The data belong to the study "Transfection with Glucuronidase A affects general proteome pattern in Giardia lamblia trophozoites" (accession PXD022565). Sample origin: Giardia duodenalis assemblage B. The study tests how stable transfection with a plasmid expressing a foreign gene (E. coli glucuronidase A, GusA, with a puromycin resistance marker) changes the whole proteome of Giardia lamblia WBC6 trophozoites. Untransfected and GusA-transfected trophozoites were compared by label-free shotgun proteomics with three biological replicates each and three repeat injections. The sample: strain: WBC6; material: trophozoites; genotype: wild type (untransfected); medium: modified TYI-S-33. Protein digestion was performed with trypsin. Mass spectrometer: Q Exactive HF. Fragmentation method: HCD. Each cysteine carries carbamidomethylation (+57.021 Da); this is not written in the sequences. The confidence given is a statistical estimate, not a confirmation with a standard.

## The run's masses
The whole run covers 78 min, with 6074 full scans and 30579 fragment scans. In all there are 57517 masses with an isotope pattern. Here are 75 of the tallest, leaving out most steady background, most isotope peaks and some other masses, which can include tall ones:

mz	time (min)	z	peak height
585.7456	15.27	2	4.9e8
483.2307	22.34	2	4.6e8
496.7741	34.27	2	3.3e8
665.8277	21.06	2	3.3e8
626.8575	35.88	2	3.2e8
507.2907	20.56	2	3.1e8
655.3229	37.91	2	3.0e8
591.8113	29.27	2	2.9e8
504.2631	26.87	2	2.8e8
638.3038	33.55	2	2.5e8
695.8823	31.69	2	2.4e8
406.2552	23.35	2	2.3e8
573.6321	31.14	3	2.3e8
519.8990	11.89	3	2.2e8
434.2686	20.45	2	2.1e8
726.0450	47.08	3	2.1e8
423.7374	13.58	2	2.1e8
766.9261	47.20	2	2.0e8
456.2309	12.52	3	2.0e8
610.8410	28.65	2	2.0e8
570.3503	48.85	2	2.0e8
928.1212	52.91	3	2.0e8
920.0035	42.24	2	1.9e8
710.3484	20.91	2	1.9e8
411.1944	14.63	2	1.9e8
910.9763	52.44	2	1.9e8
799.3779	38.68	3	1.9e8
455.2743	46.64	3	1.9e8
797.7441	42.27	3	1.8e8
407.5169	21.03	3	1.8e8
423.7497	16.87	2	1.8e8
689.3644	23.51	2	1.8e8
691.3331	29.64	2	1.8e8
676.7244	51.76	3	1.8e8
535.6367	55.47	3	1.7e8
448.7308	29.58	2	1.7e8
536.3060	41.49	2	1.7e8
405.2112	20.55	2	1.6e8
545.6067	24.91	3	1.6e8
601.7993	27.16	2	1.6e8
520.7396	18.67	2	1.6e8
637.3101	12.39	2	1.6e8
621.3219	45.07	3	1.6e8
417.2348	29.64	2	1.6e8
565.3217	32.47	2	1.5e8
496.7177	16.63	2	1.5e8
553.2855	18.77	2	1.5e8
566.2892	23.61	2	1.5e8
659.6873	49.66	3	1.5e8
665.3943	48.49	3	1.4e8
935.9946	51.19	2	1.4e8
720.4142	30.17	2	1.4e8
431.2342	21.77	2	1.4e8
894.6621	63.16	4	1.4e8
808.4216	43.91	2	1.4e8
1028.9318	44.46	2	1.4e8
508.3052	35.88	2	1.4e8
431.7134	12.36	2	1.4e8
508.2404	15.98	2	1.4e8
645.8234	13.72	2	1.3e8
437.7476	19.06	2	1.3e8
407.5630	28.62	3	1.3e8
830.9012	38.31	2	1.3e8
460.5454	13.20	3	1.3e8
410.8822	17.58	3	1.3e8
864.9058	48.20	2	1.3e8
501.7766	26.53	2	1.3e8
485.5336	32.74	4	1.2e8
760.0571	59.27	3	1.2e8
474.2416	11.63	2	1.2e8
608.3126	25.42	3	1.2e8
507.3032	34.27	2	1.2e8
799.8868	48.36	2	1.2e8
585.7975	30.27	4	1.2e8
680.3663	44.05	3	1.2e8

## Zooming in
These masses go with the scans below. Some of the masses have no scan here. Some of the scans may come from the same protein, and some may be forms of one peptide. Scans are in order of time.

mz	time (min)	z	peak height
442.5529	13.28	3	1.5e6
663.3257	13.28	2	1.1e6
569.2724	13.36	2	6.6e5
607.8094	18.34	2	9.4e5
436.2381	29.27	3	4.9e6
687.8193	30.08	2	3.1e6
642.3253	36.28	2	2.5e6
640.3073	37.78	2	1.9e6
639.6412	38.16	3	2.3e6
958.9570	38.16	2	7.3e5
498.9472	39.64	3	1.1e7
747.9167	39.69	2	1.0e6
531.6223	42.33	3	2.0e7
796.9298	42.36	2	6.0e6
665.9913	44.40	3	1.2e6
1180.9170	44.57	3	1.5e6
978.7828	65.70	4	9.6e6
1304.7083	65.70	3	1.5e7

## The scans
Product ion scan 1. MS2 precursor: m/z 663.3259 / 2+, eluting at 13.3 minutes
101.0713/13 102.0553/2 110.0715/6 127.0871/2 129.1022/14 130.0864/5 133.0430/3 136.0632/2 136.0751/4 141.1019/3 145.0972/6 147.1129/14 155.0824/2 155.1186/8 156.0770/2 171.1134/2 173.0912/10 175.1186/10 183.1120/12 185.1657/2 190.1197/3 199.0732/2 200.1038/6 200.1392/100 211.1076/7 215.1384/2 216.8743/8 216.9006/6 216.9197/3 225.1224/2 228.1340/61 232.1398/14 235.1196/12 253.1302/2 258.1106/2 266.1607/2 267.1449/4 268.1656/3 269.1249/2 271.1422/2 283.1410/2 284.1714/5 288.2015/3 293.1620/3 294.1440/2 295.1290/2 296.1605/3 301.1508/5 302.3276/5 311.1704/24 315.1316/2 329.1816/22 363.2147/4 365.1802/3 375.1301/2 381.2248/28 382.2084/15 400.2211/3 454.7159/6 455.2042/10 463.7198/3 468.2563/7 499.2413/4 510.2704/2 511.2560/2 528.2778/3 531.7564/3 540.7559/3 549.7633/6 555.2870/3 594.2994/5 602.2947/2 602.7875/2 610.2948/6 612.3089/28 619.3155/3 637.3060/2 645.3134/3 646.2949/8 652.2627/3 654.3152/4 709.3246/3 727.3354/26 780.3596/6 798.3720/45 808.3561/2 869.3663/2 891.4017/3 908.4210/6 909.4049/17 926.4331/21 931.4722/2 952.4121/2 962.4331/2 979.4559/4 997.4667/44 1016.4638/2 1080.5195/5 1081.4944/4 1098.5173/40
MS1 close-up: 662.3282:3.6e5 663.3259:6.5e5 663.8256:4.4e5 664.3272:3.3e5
Peak assignments: [(147.11, "y1 +K"), (284.17, "y2 +H"), (381.22, "y3 +P"), (468.26, "y4 +S"), (555.29, "y5 +S"), (612.31, "y6 +G"), (727.34, "y7 +D"), (798.37, "y8 +A"), (926.43, "y9 +Q"), (463.72, "y9^2+"), (997.47, "y10 +A"), (499.24, "y10^2+"), (1098.52, "y11 +T"), (549.76, "y11^2+"), (228.13, "b2 +NL"), (329.18, "b3 +T"), (400.22, "b4 +A"), (528.28, "b5 +Q"), (129.10, "y1-H2O"), (130.09, "y1-NH3"), (266.16, "y2-H2O"), (267.14, "y2-NH3"), (363.21, "y3-H2O"), (594.30, "y6-H2O"), (709.32, "y7-H2O"), (780.36, "y8-H2O"), (908.42, "y9-H2O"), (909.40, "y9-NH3"), (454.72, "y9-H2O^2+"), (455.20, "y9-NH3^2+"), (979.46, "y10-H2O"), (1081.49, "y11-NH3"), (540.76, "y11-H2O^2+"), (211.11, "b2-NH3"), (311.17, "b3-H2O"), (382.21, "b4-H2O"), (510.27, "b5-H2O"), (511.26, "b5-NH3"), (200.14, "a2"), (654.32, "precursor-H2O^2+"), (145.10, "int. TA-CO"), (155.08, "int. TA-H2O"), (173.09, "int. TA"), (200.10, "int. AQ"), (215.14, "int. LT"), (235.12, "int. PH"), (271.14, "int. AQA"), (283.14, "int. TAQ-H2O"), (301.15, "int. TAQ"), (315.13, "int. QAD"), (101.07, "Q immonium"), (110.07, "H immonium")]
Suggested sequence: NLTAQADGSSPHK
Reliability: very high, 99%

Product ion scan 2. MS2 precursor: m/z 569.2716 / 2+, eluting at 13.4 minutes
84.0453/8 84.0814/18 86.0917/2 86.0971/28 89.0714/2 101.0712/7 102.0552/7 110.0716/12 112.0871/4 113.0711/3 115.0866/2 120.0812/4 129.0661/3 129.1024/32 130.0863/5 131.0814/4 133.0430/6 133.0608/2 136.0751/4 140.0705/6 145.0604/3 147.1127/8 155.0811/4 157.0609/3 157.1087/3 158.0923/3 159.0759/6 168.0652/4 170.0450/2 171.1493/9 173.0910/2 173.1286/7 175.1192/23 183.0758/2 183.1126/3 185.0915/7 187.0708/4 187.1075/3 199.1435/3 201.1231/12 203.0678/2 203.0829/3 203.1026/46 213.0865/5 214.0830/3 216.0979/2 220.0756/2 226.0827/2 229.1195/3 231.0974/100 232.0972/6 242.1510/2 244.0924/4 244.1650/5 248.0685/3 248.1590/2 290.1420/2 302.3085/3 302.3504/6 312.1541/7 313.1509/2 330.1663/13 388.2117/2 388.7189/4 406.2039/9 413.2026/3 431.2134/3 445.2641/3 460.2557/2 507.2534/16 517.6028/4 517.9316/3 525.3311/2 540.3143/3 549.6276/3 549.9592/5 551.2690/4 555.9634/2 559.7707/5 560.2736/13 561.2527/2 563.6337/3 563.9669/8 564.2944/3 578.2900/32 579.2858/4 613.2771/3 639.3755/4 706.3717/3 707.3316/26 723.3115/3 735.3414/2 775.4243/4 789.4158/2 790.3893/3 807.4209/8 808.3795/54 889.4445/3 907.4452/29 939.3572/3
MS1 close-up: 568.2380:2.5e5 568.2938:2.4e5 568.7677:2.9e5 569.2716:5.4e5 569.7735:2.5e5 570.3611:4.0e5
Peak assignments: [(175.12, "y1 +R"), (406.20, "y4 +SSG"), (507.25, "y5 +T"), (578.29, "y6 +A"), (707.33, "y7 +E"), (808.38, "y8 +T"), (907.45, "y9 +V"), (231.10, "b2 +TE"), (330.17, "b3 +V"), (431.21, "b4 +T"), (157.11, "y1-H2O"), (158.09, "y1-NH3"), (889.44, "y9-H2O"), (213.09, "b2-H2O"), (312.15, "b3-H2O"), (413.20, "b4-H2O"), (613.28, "b6-H2O"), (203.10, "a2"), (145.06, "int. SG"), (155.08, "int. AT-H2O"), (173.09, "int. AT"), (173.13, "int. VT-CO"), (183.11, "int. VT-H2O"), (201.12, "int. VT"), (229.12, "int. EV"), (84.05, "E-H2O immonium"), (102.06, "E immonium"), (112.09, "R-NH3 immonium")]
Suggested sequence: TEVTEATSSGR
Reliability: very high, 99%

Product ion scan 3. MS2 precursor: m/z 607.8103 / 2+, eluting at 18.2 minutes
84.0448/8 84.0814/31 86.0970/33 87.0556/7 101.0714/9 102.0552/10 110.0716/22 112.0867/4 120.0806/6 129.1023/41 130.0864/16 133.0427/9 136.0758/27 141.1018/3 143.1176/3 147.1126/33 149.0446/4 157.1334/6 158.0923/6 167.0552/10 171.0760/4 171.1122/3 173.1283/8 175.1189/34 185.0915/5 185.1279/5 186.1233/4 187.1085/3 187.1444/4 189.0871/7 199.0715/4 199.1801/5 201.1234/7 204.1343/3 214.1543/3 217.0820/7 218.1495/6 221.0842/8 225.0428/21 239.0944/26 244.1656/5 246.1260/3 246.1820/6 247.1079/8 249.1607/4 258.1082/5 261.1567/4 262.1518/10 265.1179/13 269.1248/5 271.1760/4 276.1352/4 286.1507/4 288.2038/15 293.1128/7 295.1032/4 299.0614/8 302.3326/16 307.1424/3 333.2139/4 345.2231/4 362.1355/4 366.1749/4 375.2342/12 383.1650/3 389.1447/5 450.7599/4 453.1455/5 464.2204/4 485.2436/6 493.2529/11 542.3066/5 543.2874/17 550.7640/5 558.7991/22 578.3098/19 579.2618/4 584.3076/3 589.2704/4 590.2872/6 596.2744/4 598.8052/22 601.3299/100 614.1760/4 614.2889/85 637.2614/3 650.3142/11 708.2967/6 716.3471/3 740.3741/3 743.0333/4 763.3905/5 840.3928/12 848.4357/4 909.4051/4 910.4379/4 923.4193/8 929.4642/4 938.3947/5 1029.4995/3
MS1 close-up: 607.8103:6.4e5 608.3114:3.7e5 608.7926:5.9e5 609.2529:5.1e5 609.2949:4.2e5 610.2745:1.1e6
Peak assignments: [(175.12, "y1 +R"), (288.20, "y2 +L"), (375.23, "y3 +S"), (601.33, "y5 +PE"), (929.46, "y8 +NVD"), (543.29, "y9^2+ +R"), (286.15, "b2 +ER"), (614.29, "b5 +NVD"), (840.39, "b7 +PE"), (158.09, "y1-NH3"), (271.18, "y2-NH3"), (584.31, "y5-NH3"), (269.12, "b2-NH3"), (383.17, "b3-NH3"), (596.27, "b5-H2O"), (909.41, "b8-H2O"), (102.06, "a1"), (598.81, "precursor-H2O^2+"), (485.24, "int. RNVD"), (84.04, "E-H2O immonium"), (86.10, "L/I immonium"), (87.06, "N immonium"), (112.09, "R-NH3 immonium")]
Suggested sequence: ERNVDPESLR
Reliability: very high, 99%

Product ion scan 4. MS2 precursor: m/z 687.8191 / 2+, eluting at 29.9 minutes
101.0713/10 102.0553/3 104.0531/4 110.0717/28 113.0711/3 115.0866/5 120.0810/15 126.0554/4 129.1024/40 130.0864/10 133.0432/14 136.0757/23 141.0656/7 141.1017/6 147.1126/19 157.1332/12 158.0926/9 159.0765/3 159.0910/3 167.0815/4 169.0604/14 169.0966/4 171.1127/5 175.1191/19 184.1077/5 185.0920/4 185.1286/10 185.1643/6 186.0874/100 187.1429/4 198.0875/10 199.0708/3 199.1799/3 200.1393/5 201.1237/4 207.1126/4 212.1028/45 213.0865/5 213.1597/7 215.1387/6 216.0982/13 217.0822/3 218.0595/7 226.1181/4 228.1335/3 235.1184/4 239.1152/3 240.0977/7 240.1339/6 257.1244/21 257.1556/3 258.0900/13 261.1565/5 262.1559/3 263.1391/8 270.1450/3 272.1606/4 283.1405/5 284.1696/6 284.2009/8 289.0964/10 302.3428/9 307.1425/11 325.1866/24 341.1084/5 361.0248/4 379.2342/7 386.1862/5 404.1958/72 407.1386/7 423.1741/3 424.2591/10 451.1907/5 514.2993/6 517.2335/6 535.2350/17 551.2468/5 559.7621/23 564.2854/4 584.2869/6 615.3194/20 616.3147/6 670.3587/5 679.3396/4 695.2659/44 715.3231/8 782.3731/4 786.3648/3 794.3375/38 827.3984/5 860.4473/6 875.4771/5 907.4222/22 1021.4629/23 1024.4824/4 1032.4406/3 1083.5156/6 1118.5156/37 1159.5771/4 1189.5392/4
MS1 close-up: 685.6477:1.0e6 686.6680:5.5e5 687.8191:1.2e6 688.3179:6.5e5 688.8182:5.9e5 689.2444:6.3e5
Peak assignments: [(147.11, "y1 +K"), (307.14, "y2 +C"), (404.20, "y3 +P"), (535.24, "y4 +M"), (695.27, "y5 +C"), (794.34, "y6 +V"), (907.42, "y7 +L"), (1021.46, "y8 +N"), (1118.52, "y9 +P"), (559.76, "y9^2+"), (186.09, "b2 +AN"), (257.12, "b3 +A"), (129.10, "y1-H2O"), (130.09, "y1-NH3"), (386.19, "y3-H2O"), (551.25, "y9-NH3^2+"), (169.06, "b2-NH3"), (239.12, "b3-H2O"), (240.10, "b3-NH3"), (451.19, "b5-NH3"), (158.09, "a2"), (141.10, "int. AP-CO"), (169.10, "int. AP"), (184.11, "int. PN-CO"), (185.16, "int. LV-CO"), (200.14, "int. NL-CO"), (212.10, "int. PN"), (213.16, "int. LV"), (228.13, "int. NL"), (258.09, "int. PC"), (283.14, "int. NAP"), (325.19, "int. PNL"), (584.29, "int. PNLVC"), (715.32, "int. PNLVCM"), (104.05, "M immonium"), (133.04, "C(cam) immonium")]
Suggested sequence: ANAPNLVCMPCK
Reliability: very high, 99%

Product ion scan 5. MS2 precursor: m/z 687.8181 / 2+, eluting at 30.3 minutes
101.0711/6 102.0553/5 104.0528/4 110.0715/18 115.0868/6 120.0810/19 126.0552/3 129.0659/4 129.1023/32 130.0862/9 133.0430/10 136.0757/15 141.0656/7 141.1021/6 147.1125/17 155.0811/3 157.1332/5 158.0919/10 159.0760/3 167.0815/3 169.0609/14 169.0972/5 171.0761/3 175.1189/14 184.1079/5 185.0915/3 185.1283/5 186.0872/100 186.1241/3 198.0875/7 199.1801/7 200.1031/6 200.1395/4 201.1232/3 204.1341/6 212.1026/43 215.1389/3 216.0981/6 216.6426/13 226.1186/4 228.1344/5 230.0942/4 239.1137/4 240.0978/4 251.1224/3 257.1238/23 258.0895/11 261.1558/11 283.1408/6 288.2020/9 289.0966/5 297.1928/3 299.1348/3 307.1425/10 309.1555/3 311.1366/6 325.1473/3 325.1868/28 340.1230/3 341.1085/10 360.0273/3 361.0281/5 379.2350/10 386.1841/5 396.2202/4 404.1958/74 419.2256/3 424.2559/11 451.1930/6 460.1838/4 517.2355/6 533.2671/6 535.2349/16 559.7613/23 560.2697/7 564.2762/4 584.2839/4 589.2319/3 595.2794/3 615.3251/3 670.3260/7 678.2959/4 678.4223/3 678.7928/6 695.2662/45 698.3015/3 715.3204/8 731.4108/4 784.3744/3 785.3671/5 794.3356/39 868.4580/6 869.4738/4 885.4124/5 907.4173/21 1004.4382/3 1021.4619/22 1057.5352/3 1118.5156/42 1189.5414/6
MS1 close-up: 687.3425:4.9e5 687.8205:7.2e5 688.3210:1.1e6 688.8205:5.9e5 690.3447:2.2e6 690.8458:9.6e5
Same precursor as scan 4 and at about the same time. The peaks in common include scan 4's y3, y4, y5, y6, y7, y8, y9 and y9^2+.
Peak assignments: [(147.11, "y1 +K"), (307.14, "y2 +C"), (404.20, "y3 +P"), (535.23, "y4 +M"), (695.27, "y5 +C"), (794.34, "y6 +V"), (907.42, "y7 +L"), (1021.46, "y8 +N"), (1118.52, "y9 +P"), (559.76, "y9^2+"), (1189.54, "y10 +A"), (595.28, "y10^2+"), (186.09, "b2 +AN"), (257.12, "b3 +A"), (129.10, "y1-H2O"), (130.09, "y1-NH3"), (386.18, "y3-H2O"), (1004.44, "y8-NH3"), (169.06, "b2-NH3"), (239.11, "b3-H2O"), (240.10, "b3-NH3"), (451.19, "b5-NH3"), (564.28, "b6-NH3"), (158.09, "a2"), (141.10, "int. AP-CO"), (169.10, "int. AP"), (184.11, "int. PN-CO"), (200.14, "int. NL-CO"), (212.10, "int. PN"), (228.13, "int. NL"), (230.09, "int. PC-CO"), (258.09, "int. PC"), (283.14, "int. NAP"), (325.19, "int. PNL"), (396.22, "int. APNL"), (424.26, "int. PNLV"), (584.28, "int. PNLVC"), (715.32, "int. PNLVCM"), (104.05, "M immonium"), (133.04, "C(cam) immonium")]
Suggested sequence: ANAPNLVCMPCK
Reliability: very high, 99%

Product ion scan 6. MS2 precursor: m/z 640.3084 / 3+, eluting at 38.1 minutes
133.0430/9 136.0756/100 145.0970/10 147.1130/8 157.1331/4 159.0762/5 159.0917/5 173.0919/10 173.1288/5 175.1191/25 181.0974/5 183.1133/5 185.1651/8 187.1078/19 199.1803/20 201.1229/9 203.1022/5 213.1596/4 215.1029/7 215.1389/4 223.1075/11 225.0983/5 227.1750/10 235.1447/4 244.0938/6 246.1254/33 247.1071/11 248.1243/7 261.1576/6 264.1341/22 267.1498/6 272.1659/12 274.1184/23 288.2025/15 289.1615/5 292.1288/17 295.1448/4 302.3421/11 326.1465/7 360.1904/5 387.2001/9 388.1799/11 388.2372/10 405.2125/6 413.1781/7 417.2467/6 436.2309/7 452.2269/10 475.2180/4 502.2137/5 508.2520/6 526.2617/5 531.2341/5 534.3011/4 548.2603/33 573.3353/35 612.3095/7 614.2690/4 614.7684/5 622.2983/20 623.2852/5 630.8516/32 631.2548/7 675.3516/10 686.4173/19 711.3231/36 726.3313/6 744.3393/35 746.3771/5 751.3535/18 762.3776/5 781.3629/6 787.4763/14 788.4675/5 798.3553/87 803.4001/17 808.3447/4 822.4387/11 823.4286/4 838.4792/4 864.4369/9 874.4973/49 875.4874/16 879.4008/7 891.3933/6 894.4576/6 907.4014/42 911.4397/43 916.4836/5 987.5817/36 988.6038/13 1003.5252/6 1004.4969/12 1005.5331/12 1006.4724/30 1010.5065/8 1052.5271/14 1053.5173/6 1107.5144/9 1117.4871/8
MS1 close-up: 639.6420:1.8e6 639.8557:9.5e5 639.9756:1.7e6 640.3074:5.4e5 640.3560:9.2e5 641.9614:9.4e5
Peak assignments: [(175.12, "y1 +R"), (289.16, "y2 +N"), (548.26, "y4 +CV"), (711.32, "y5 +Y"), (798.36, "y6 +S"), (911.44, "y7 +I"), (1010.51, "y8 +V"), (502.21, "b4"), (631.25, "b5 +E"), (744.34, "b6 +L"), (907.40, "b7 +Y"), (1006.47, "b8 +V"), (531.23, "y4-NH3"), (726.33, "b6-H2O"), (133.04, "C(cam) immonium"), (136.08, "Y immonium")]
Suggested sequence: KEEDELYVISYCVNR picked at isotope +2
Reliability: very high, 99%

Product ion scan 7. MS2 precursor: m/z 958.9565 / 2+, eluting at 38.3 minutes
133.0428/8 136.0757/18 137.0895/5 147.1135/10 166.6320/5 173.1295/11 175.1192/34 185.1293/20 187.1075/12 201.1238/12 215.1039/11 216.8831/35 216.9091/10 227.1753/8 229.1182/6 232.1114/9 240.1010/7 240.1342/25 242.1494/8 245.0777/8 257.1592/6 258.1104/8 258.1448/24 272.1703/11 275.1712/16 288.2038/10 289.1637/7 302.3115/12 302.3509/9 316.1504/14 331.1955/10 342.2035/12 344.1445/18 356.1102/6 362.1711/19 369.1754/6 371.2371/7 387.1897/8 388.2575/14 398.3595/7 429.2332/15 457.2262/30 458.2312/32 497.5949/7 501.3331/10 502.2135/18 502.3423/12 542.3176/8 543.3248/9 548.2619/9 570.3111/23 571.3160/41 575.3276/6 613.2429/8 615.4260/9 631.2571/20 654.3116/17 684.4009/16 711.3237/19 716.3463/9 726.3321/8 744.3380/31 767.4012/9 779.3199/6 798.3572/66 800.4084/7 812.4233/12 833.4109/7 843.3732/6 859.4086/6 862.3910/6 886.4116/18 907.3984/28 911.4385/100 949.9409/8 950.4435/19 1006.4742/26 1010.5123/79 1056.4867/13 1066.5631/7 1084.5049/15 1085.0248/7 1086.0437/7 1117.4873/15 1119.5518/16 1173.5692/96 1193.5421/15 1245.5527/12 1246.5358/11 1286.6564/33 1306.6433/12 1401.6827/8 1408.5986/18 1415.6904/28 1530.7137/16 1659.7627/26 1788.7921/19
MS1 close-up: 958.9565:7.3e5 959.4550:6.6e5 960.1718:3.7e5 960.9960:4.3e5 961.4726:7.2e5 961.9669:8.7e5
Peak assignments: [(175.12, "y1 +R"), (289.16, "y2 +N"), (548.26, "y4 +CV"), (711.32, "y5 +Y"), (798.36, "y6 +S"), (911.44, "y7 +I"), (1010.51, "y8 +V"), (1173.57, "y9 +Y"), (1286.66, "y10 +L"), (1415.69, "y11 +E"), (1530.71, "y12 +D"), (1659.76, "y13 +E"), (1788.79, "y14 +E"), (258.14, "b2 +KE"), (387.19, "b3 +E"), (502.21, "b4 +D"), (631.26, "b5 +E"), (744.34, "b6 +L"), (907.40, "b7 +Y"), (1006.47, "b8 +V"), (1119.55, "b9 +I"), (240.13, "b2-H2O"), (369.18, "b3-H2O"), (613.24, "b5-H2O"), (726.33, "b6-H2O"), (716.35, "a6"), (949.94, "precursor-H2O^2+"), (950.44, "precursor-NH3^2+"), (173.13, "int. IS-CO"), (201.12, "int. IS"), (245.08, "int. ED"), (133.04, "C(cam) immonium"), (136.08, "Y immonium")]
Suggested sequence: KEEDELYVISYCVNR
Reliability: very high, 99%

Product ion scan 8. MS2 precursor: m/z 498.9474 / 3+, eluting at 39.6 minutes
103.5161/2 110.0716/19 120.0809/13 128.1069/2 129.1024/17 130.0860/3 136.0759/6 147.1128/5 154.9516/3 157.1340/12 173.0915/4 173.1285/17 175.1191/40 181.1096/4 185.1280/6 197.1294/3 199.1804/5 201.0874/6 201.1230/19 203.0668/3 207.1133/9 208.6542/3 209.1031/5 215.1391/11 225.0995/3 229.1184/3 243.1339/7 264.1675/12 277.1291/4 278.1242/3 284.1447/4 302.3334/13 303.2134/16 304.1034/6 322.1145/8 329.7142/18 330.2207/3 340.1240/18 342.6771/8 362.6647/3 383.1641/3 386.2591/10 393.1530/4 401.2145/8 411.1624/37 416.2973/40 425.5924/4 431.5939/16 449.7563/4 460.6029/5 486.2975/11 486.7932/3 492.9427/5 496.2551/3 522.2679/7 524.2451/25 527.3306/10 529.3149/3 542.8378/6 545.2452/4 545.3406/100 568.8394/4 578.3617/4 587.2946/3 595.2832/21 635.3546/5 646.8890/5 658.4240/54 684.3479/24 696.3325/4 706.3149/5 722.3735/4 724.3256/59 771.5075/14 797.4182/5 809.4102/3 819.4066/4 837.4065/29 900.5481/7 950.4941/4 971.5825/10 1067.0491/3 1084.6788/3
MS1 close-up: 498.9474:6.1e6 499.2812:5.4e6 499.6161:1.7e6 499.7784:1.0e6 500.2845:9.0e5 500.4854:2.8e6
Peak assignments: [(175.12, "y1 +R"), (303.21, "y2 +K"), (416.30, "y3 +I"), (208.65, "y3^2+"), (545.34, "y4 +E"), (658.42, "y5 +L"), (329.71, "y5^2+"), (771.51, "y6 +L"), (386.26, "y6^2+"), (900.55, "y7 +E"), (971.58, "y8 +A"), (486.30, "y8^2+"), (1084.68, "y9 +I"), (542.84, "y9^2+"), (578.36, "y10^2+ +A"), (646.89, "y11^2+ +H"), (431.59, "y11^3+"), (460.60, "y12^3+ +S"), (203.07, "b2 +DS"), (340.12, "b3 +H"), (411.16, "b4 +A"), (524.25, "b5 +I"), (595.28, "b6 +A"), (724.33, "b7 +E"), (362.66, "b7^2+"), (837.41, "b8 +L"), (950.49, "b9 +L"), (527.33, "y4-H2O"), (264.17, "y4-H2O^2+"), (322.11, "b3-H2O"), (393.15, "b4-H2O"), (706.31, "b7-H2O"), (819.41, "b8-H2O"), (383.16, "a4"), (696.33, "a7"), (809.41, "a8"), (492.94, "precursor-H2O^3+"), (157.13, "int. AI-CO"), (173.09, "int. AE-CO"), (181.11, "int. HA-CO"), (185.13, "int. AI"), (201.09, "int. AE"), (209.10, "int. HA"), (215.14, "int. EL-CO"), (225.10, "int. SH"), (243.13, "int. EL"), (110.07, "H immonium")]
Suggested sequence: DSHAIAELLEIKR
Reliability: very high, 99%

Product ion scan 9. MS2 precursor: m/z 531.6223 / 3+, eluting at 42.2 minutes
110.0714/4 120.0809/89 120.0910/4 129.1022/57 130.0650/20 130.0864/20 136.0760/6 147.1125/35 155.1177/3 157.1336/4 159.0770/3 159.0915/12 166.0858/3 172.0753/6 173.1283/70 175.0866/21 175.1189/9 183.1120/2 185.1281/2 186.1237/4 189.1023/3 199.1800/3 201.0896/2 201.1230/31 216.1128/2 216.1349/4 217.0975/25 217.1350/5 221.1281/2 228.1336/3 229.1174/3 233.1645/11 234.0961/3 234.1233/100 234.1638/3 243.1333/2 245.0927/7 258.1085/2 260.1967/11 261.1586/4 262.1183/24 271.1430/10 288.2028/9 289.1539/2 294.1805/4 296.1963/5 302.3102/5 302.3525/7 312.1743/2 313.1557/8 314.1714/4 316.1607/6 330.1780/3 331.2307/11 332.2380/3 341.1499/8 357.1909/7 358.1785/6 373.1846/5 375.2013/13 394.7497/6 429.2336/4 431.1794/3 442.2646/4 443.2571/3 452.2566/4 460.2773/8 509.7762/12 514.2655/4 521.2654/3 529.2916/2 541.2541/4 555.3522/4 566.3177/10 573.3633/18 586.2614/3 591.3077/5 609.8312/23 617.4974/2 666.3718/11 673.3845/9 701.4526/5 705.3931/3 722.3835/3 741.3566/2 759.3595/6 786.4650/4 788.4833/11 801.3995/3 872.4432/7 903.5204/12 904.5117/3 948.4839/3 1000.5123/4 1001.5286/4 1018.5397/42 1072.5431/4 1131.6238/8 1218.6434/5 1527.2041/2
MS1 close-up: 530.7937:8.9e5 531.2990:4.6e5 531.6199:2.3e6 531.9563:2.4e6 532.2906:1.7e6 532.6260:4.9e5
Peak assignments: [(147.11, "y1 +K"), (260.20, "y2 +L"), (331.23, "y3 +A"), (460.28, "y4 +E"), (573.36, "y5 +L"), (701.45, "y6 +K"), (788.48, "y7 +S"), (394.75, "y7^2+"), (903.52, "y8 +D"), (452.26, "y8^2+"), (1018.54, "y9 +D"), (509.78, "y9^2+"), (1131.62, "y10 +I"), (566.32, "y10^2+"), (1218.64, "y11 +S"), (609.83, "y11^2+"), (666.37, "y12^2+ +L"), (262.12, "b2 +NF"), (375.20, "b3 +L"), (129.10, "y1-H2O"), (130.09, "y1-NH3"), (442.26, "y4-H2O"), (443.26, "y4-NH3"), (555.35, "y5-H2O"), (1000.51, "y9-H2O"), (1001.53, "y9-NH3"), (245.09, "b2-NH3"), (357.19, "b3-H2O"), (358.18, "b3-NH3"), (234.12, "a2"), (157.13, "int. AL-CO"), (173.13, "int. LS-CO"), (183.11, "int. LS-H2O"), (185.13, "int. AL"), (201.12, "int. LS"), (216.13, "int. SK"), (229.12, "int. ID"), (233.16, "int. FL-CO"), (243.13, "int. LE"), (261.16, "int. FL"), (314.17, "int. LEA"), (429.23, "int. LSID"), (431.18, "int. SIDD"), (120.08, "F immonium")]
Suggested sequence: NFLSIDDSKLEALK
Reliability: very high, 99%

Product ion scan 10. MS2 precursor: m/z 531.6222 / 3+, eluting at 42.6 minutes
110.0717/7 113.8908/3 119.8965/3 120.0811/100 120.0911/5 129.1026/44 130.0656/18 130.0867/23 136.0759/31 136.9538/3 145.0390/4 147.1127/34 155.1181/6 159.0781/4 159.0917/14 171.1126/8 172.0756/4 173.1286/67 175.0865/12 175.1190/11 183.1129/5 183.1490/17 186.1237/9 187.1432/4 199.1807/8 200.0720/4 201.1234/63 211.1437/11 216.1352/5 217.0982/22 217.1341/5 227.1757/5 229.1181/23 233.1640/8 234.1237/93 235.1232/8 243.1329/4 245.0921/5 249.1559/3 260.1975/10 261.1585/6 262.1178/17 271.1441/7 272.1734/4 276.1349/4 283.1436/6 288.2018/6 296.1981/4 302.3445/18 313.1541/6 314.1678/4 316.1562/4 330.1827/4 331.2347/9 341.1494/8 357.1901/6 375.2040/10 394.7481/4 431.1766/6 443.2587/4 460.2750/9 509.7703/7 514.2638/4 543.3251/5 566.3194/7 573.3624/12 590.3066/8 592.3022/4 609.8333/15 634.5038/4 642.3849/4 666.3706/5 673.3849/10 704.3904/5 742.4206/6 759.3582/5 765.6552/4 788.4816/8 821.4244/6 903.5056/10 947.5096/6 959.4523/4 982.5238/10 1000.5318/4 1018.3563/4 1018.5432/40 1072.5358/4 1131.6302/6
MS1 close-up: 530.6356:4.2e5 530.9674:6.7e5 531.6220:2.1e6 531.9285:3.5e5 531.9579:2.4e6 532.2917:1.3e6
Same precursor as scan 9 and at about the same time. Recurring here: that scan's y7^2+, y8, y9, y9^2+, y10, y10^2+, y11^2+ and y12^2+.
Peak assignments: [(147.11, "y1 +K"), (260.20, "y2 +L"), (331.23, "y3 +A"), (460.28, "y4 +E"), (573.36, "y5 +L"), (788.48, "y7 +SK"), (394.75, "y7^2+"), (903.51, "y8 +D"), (1018.54, "y9 +D"), (509.77, "y9^2+"), (1131.63, "y10 +I"), (566.32, "y10^2+"), (609.83, "y11^2+ +S"), (666.37, "y12^2+ +L"), (262.12, "b2 +NF"), (375.20, "b3 +L"), (129.10, "y1-H2O"), (130.09, "y1-NH3"), (1000.53, "y9-H2O"), (245.09, "b2-NH3"), (357.19, "b3-H2O"), (234.12, "a2"), (173.13, "int. LS-CO"), (183.11, "int. LS-H2O"), (201.12, "int. LS"), (216.14, "int. SK"), (229.12, "int. ID"), (233.16, "int. FL-CO"), (243.13, "int. LE"), (261.16, "int. FL"), (431.18, "int. SIDD"), (120.08, "F immonium")]
Suggested sequence: NFLSIDDSKLEALK
Reliability: very high, 99%

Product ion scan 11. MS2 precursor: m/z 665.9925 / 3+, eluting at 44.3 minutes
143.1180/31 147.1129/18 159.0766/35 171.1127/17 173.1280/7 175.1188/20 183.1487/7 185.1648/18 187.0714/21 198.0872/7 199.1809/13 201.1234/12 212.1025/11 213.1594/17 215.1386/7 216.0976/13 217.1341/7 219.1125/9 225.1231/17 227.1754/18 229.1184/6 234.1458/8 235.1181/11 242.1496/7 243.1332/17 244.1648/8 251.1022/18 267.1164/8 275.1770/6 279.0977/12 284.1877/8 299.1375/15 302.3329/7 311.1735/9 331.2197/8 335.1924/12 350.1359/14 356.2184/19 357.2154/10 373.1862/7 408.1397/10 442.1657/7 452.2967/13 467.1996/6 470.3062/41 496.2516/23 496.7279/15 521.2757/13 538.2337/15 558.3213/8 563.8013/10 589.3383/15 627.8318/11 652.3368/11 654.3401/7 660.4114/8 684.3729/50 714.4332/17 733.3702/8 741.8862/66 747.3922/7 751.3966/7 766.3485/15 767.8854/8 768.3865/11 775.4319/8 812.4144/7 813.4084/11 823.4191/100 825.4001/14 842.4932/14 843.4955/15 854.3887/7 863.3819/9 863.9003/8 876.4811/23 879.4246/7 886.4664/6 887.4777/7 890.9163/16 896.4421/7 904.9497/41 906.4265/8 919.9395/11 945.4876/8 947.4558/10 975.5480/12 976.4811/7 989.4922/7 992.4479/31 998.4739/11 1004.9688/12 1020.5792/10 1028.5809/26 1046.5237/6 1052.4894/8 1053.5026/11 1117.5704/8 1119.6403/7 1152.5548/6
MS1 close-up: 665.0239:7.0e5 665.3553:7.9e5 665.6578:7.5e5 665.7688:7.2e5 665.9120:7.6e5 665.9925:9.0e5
Peak assignments: [(175.12, "y1 +R"), (331.22, "y2 +R"), (563.80, "y9^2+"), (627.83, "y10^2+ +Q"), (684.37, "y11^2+ +L"), (741.89, "y12^2+ +D"), (823.42, "y13^2+ +Y"), (904.95, "y14^2+ +Y"), (187.07, "b2 +DA"), (350.14, "b3 +Y"), (733.37, "y12-NH3^2+"), (896.44, "y14-NH3^2+"), (159.08, "a2")]
Suggested sequence: DAYYDLQSLLSEHERR picked at isotope +1
Reliability: very high, 99%

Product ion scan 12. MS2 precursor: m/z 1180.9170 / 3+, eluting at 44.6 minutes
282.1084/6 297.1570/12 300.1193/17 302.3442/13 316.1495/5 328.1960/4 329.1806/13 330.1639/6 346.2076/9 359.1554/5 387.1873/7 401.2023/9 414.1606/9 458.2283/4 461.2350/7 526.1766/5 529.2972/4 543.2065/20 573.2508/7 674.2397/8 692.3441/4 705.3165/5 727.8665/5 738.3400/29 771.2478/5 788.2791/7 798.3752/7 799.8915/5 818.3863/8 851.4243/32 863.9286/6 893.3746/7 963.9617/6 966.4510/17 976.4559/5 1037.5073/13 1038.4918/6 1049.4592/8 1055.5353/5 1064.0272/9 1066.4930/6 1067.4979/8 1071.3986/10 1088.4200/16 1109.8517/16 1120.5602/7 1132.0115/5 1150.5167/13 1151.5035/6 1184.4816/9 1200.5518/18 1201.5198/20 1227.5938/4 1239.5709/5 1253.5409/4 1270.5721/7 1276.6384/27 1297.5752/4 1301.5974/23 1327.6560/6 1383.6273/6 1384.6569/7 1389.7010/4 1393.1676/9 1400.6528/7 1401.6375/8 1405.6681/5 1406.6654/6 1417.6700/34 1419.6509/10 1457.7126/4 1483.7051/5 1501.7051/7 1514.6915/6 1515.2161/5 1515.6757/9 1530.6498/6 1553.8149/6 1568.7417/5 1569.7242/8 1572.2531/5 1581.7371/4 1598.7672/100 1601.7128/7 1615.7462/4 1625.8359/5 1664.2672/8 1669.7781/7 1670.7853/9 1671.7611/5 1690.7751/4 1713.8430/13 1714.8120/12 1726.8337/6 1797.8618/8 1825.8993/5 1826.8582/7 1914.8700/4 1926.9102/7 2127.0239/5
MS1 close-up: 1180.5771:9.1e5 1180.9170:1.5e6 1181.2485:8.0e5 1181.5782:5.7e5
Peak assignments: [(346.21, "y3 +QAK"), (461.24, "y4 +D"), (738.34, "y7 +GGY"), (851.42, "y8 +I"), (966.45, "y9 +D"), (1037.51, "y10 +A"), (1200.55, "y11 +Y"), (1301.60, "y12 +T"), (1400.65, "y13 +V"), (1501.71, "y14 +T"), (1598.77, "y15 +P"), (799.89, "y15^2+"), (1726.83, "y16 +K"), (863.93, "y16^2+"), (1926.91, "y18 +EA"), (963.96, "y18^2+"), (2127.02, "y20 +SI"), (1064.03, "y20^2+"), (1120.56, "y21^2+ +I"), (1327.66, "y25^2+"), (1393.17, "y26^2+ +M"), (1457.71, "y27^2+ +E"), (1572.25, "y29^2+ +DN"), (1615.75, "y30^2+ +S"), (1664.27, "y31^2+ +P"), (1109.85, "y31^3+"), (1201.52, "b11"), (328.20, "y3-H2O"), (329.18, "y3-NH3"), (1383.63, "y13-NH3"), (1483.71, "y14-H2O"), (1581.74, "y15-NH3"), (1055.54, "y20-NH3^2+"), (1384.66, "y26-NH3^2+"), (1184.48, "b11-NH3"), (282.11, "int. PSD-H2O"), (300.12, "int. PSD"), (330.16, "int. SIE"), (401.20, "int. SIEA"), (414.16, "int. PSDN"), (674.24, "int. PSDNEM")]
Suggested sequence: VLPSDNEMNSNVISIEAKPTVTYADIGGYDQAK picked at isotope +1
Reliability: high, 95%

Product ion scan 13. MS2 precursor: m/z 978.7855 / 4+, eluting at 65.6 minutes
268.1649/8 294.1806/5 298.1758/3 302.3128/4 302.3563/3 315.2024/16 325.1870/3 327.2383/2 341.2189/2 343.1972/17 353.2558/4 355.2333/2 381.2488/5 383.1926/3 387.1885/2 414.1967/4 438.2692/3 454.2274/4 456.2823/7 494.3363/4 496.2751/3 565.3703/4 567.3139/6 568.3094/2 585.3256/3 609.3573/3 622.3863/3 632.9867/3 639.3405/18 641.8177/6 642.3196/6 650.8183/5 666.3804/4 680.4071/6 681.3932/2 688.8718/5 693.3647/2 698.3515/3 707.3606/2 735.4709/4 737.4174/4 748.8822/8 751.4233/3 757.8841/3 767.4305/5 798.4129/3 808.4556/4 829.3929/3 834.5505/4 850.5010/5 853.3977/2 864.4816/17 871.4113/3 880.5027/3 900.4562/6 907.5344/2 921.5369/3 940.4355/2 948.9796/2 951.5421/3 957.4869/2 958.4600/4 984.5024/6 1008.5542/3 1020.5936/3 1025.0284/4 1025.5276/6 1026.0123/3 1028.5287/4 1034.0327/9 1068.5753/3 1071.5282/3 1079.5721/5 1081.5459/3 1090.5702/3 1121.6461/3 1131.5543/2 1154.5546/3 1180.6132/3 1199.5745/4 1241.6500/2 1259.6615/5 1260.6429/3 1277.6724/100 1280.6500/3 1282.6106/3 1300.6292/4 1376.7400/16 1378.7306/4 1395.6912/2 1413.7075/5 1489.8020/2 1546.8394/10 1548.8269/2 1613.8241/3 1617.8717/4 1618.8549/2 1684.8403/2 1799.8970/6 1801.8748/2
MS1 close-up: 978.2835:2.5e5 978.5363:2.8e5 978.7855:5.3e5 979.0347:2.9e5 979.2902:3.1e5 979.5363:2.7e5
Peak assignments: [(294.18, "y2 +FK"), (666.38, "y6"), (767.43, "y7 +T"), (864.48, "y8 +P"), (1079.57, "y10 +TN"), (1180.61, "y11 +T"), (1277.67, "y12 +P"), (639.34, "y12^2+"), (1376.74, "y13 +V"), (688.87, "y13^2+"), (1489.80, "y14 +I"), (1546.84, "y15 +G"), (1617.87, "y16 +A"), (343.20, "b4"), (456.28, "b5 +I"), (585.33, "b6 +E"), (829.39, "b8 +ED"), (957.49, "b9 +K"), (1028.53, "b10 +A"), (1199.57, "b12 +GN"), (1300.63, "b13 +T"), (650.82, "b13^2+"), (1413.71, "b14 +I"), (707.36, "b14^2+"), (757.88, "b15^2+ +T"), (1613.82, "b16 +V"), (1799.90, "b18 +AD"), (900.46, "b18^2+"), (948.98, "b19^2+ +P"), (1034.03, "b21^2+ +LG"), (1090.57, "b22^2+ +I"), (1259.66, "y12-H2O"), (1260.64, "y12-NH3"), (325.19, "b4-H2O"), (438.27, "b5-H2O"), (567.31, "b6-H2O"), (1282.61, "b13-H2O"), (641.82, "b13-H2O^2+"), (642.32, "b13-NH3^2+"), (1395.69, "b14-H2O"), (698.35, "b14-H2O^2+"), (748.88, "b15-H2O^2+"), (798.41, "b16-H2O^2+"), (1025.03, "b21-H2O^2+"), (1025.53, "b21-NH3^2+"), (315.20, "a4"), (268.16, "int. PLG"), (298.18, "int. VPT"), (341.22, "int. AGIV"), (355.23, "int. AGII"), (381.25, "int. PLGI"), (383.19, "int. VADP"), (387.19, "int. TVAD"), (414.20, "int. PTTN"), (494.34, "int. PLGIL"), (565.37, "int. PLGILA")]
Suggested sequence: TAGIIEEDKAGNTITVADPLGILAGIVPTTNPTSTAIFK picked at isotope +2
Reliability: very high, 99%

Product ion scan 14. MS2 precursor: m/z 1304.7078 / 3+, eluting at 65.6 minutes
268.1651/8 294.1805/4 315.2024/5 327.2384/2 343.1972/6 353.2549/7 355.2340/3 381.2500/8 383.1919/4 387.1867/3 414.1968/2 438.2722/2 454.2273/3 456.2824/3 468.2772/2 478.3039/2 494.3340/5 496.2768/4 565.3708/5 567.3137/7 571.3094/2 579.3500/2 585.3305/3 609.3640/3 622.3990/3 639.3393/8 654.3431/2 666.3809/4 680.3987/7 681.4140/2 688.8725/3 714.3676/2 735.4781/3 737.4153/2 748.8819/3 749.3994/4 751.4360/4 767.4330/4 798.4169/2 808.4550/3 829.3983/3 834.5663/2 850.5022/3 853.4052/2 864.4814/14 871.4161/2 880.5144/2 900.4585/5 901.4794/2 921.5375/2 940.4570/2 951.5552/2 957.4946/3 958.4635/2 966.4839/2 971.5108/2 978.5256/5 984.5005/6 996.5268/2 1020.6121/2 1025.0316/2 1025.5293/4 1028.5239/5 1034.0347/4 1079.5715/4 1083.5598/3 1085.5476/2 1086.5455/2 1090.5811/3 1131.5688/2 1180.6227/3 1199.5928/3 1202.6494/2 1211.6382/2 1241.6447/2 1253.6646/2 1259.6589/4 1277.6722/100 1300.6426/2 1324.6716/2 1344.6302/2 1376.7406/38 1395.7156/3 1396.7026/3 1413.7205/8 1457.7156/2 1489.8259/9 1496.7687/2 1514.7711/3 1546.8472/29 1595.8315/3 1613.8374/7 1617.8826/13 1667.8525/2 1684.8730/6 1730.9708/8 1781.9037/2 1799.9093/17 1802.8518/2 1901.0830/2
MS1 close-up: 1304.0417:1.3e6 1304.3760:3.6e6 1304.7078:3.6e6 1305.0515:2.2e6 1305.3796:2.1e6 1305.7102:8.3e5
Peak assignments: [(294.18, "y2 +FK"), (478.30, "y4 +AI"), (579.35, "y5 +T"), (666.38, "y6 +S"), (767.43, "y7 +T"), (864.48, "y8 +P"), (978.53, "y9 +N"), (1079.57, "y10 +T"), (1180.62, "y11 +T"), (1277.67, "y12 +P"), (639.34, "y12^2+"), (1376.74, "y13 +V"), (688.87, "y13^2+"), (1489.83, "y14 +I"), (1546.85, "y15 +G"), (1617.88, "y16 +A"), (1730.97, "y17 +L"), (1901.08, "y19 +GI"), (343.20, "b4"), (456.28, "b5 +I"), (585.33, "b6 +E"), (714.37, "b7 +E"), (829.40, "b8 +D"), (957.49, "b9 +K"), (1028.52, "b10 +A"), (1085.55, "b11 +G"), (1199.59, "b12 +N"), (1300.64, "b13 +T"), (1413.72, "b14 +I"), (1514.77, "b15 +T"), (1613.84, "b16 +V"), (1684.87, "b17 +A"), (1799.91, "b18 +D"), (900.46, "b18^2+"), (1034.03, "b21^2+ +PLG"), (1090.58, "b22^2+ +I"), (1259.66, "y12-H2O"), (438.27, "b5-H2O"), (567.31, "b6-H2O"), (940.46, "b9-NH3"), (1395.72, "b14-H2O"), (1396.70, "b14-NH3"), (1496.77, "b15-H2O"), (748.88, "b15-H2O^2+"), (1595.83, "b16-H2O"), (798.42, "b16-H2O^2+"), (1667.85, "b17-NH3"), (1781.90, "b18-H2O"), (996.53, "b20-H2O^2+"), (1025.03, "b21-H2O^2+"), (1025.53, "b21-NH3^2+"), (315.20, "a4"), (268.17, "int. PLG"), (355.23, "int. AGII"), (381.25, "int. PLGI"), (383.19, "int. VADP"), (387.19, "int. TVAD"), (414.20, "int. PTTN"), (494.33, "int. PLGIL"), (565.37, "int. PLGILA"), (571.31, "int. PTSTAI"), (1086.55, "b11 isotope")]
Suggested sequence: TAGIIEEDKAGNTITVADPLGILAGIVPTTNPTSTAIFK picked at isotope +2
Reliability: very high, 99%

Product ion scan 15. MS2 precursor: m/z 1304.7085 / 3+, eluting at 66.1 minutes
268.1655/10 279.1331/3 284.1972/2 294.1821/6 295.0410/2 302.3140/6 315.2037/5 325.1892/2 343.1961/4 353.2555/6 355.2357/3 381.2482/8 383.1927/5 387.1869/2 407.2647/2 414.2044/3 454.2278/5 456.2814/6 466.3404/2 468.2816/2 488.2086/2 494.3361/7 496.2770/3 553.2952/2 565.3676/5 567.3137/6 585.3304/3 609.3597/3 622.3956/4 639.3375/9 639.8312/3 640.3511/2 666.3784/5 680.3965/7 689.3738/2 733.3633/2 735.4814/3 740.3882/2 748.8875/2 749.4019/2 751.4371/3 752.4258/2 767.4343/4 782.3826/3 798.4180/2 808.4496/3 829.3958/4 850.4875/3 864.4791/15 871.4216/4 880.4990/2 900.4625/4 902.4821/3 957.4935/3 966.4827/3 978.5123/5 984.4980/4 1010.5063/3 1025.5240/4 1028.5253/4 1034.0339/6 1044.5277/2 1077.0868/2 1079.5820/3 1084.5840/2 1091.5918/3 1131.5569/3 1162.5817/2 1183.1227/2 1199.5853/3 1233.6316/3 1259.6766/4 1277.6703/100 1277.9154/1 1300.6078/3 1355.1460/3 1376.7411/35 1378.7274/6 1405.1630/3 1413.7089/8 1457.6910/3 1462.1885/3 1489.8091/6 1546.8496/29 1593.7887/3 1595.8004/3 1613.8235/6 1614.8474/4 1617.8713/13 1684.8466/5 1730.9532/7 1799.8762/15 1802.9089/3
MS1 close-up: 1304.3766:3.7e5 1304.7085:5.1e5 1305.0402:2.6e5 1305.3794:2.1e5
Peak assignments: [(294.18, "y2 +FK"), (407.26, "y3 +I"), (666.38, "y6 +STA"), (767.43, "y7 +T"), (864.48, "y8 +P"), (978.51, "y9 +N"), (1079.58, "y10 +T"), (1277.67, "y12 +PT"), (639.34, "y12^2+"), (1376.74, "y13 +V"), (1489.81, "y14 +I"), (1546.85, "y15 +G"), (1617.87, "y16 +A"), (1730.95, "y17 +L"), (343.20, "b4"), (456.28, "b5 +I"), (585.33, "b6 +E"), (829.40, "b8 +ED"), (957.49, "b9 +K"), (1028.53, "b10 +A"), (1199.59, "b12 +GN"), (1413.71, "b14 +TI"), (1613.82, "b16 +TV"), (1684.85, "b17 +A"), (1799.88, "b18 +D"), (900.46, "b18^2+"), (1034.03, "b21^2+ +PLG"), (1259.68, "y12-H2O"), (325.19, "b4-H2O"), (567.31, "b6-H2O"), (1010.51, "b10-H2O"), (748.89, "b15-H2O^2+"), (1595.80, "b16-H2O"), (798.42, "b16-H2O^2+"), (1025.52, "b21-NH3^2+"), (315.20, "a4"), (268.17, "int. PLG"), (284.20, "int. GII"), (355.24, "int. AGII"), (381.25, "int. PLGI"), (383.19, "int. VADP"), (387.19, "int. TVAD"), (494.34, "int. PLGIL"), (565.37, "int. PLGILA")]
Suggested sequence: TAGIIEEDKAGNTITVADPLGILAGIVPTTNPTSTAIFK picked at isotope +2
Reliability: very high, 99%

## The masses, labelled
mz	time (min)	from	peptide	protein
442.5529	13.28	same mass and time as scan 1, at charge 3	NLTAQADGSSPHK	-
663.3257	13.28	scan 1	NLTAQADGSSPHK	-
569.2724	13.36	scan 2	TEVTEATSSGR	-
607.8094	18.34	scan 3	ERNVDPESLR	-
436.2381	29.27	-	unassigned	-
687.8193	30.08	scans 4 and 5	ANAPNLVCMPCK	-
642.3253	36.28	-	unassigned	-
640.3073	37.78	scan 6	KEEDELYVISYCVNR picked at isotope +2	-
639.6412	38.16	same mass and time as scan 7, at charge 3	KEEDELYVISYCVNR	-
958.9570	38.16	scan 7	KEEDELYVISYCVNR	-
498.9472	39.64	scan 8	DSHAIAELLEIKR	-
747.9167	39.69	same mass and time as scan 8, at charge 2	DSHAIAELLEIKR	-
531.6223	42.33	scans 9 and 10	NFLSIDDSKLEALK	-
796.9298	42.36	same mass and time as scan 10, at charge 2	NFLSIDDSKLEALK	-
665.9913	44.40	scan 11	DAYYDLQSLLSEHERR picked at isotope +1	-
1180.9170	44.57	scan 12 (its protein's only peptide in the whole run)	VLPSDNEMNSNVISIEAKPTVTYADIGGYDQAK picked at isotope +1	26S protease regulatory subunit 6B (A0A132NWP9) (rests on one peptide)
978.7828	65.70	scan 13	TAGIIEEDKAGNTITVADPLGILAGIVPTTNPTSTAIFK picked at isotope +2	-
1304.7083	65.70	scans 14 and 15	TAGIIEEDKAGNTITVADPLGILAGIVPTTNPTSTAIFK picked at isotope +2	-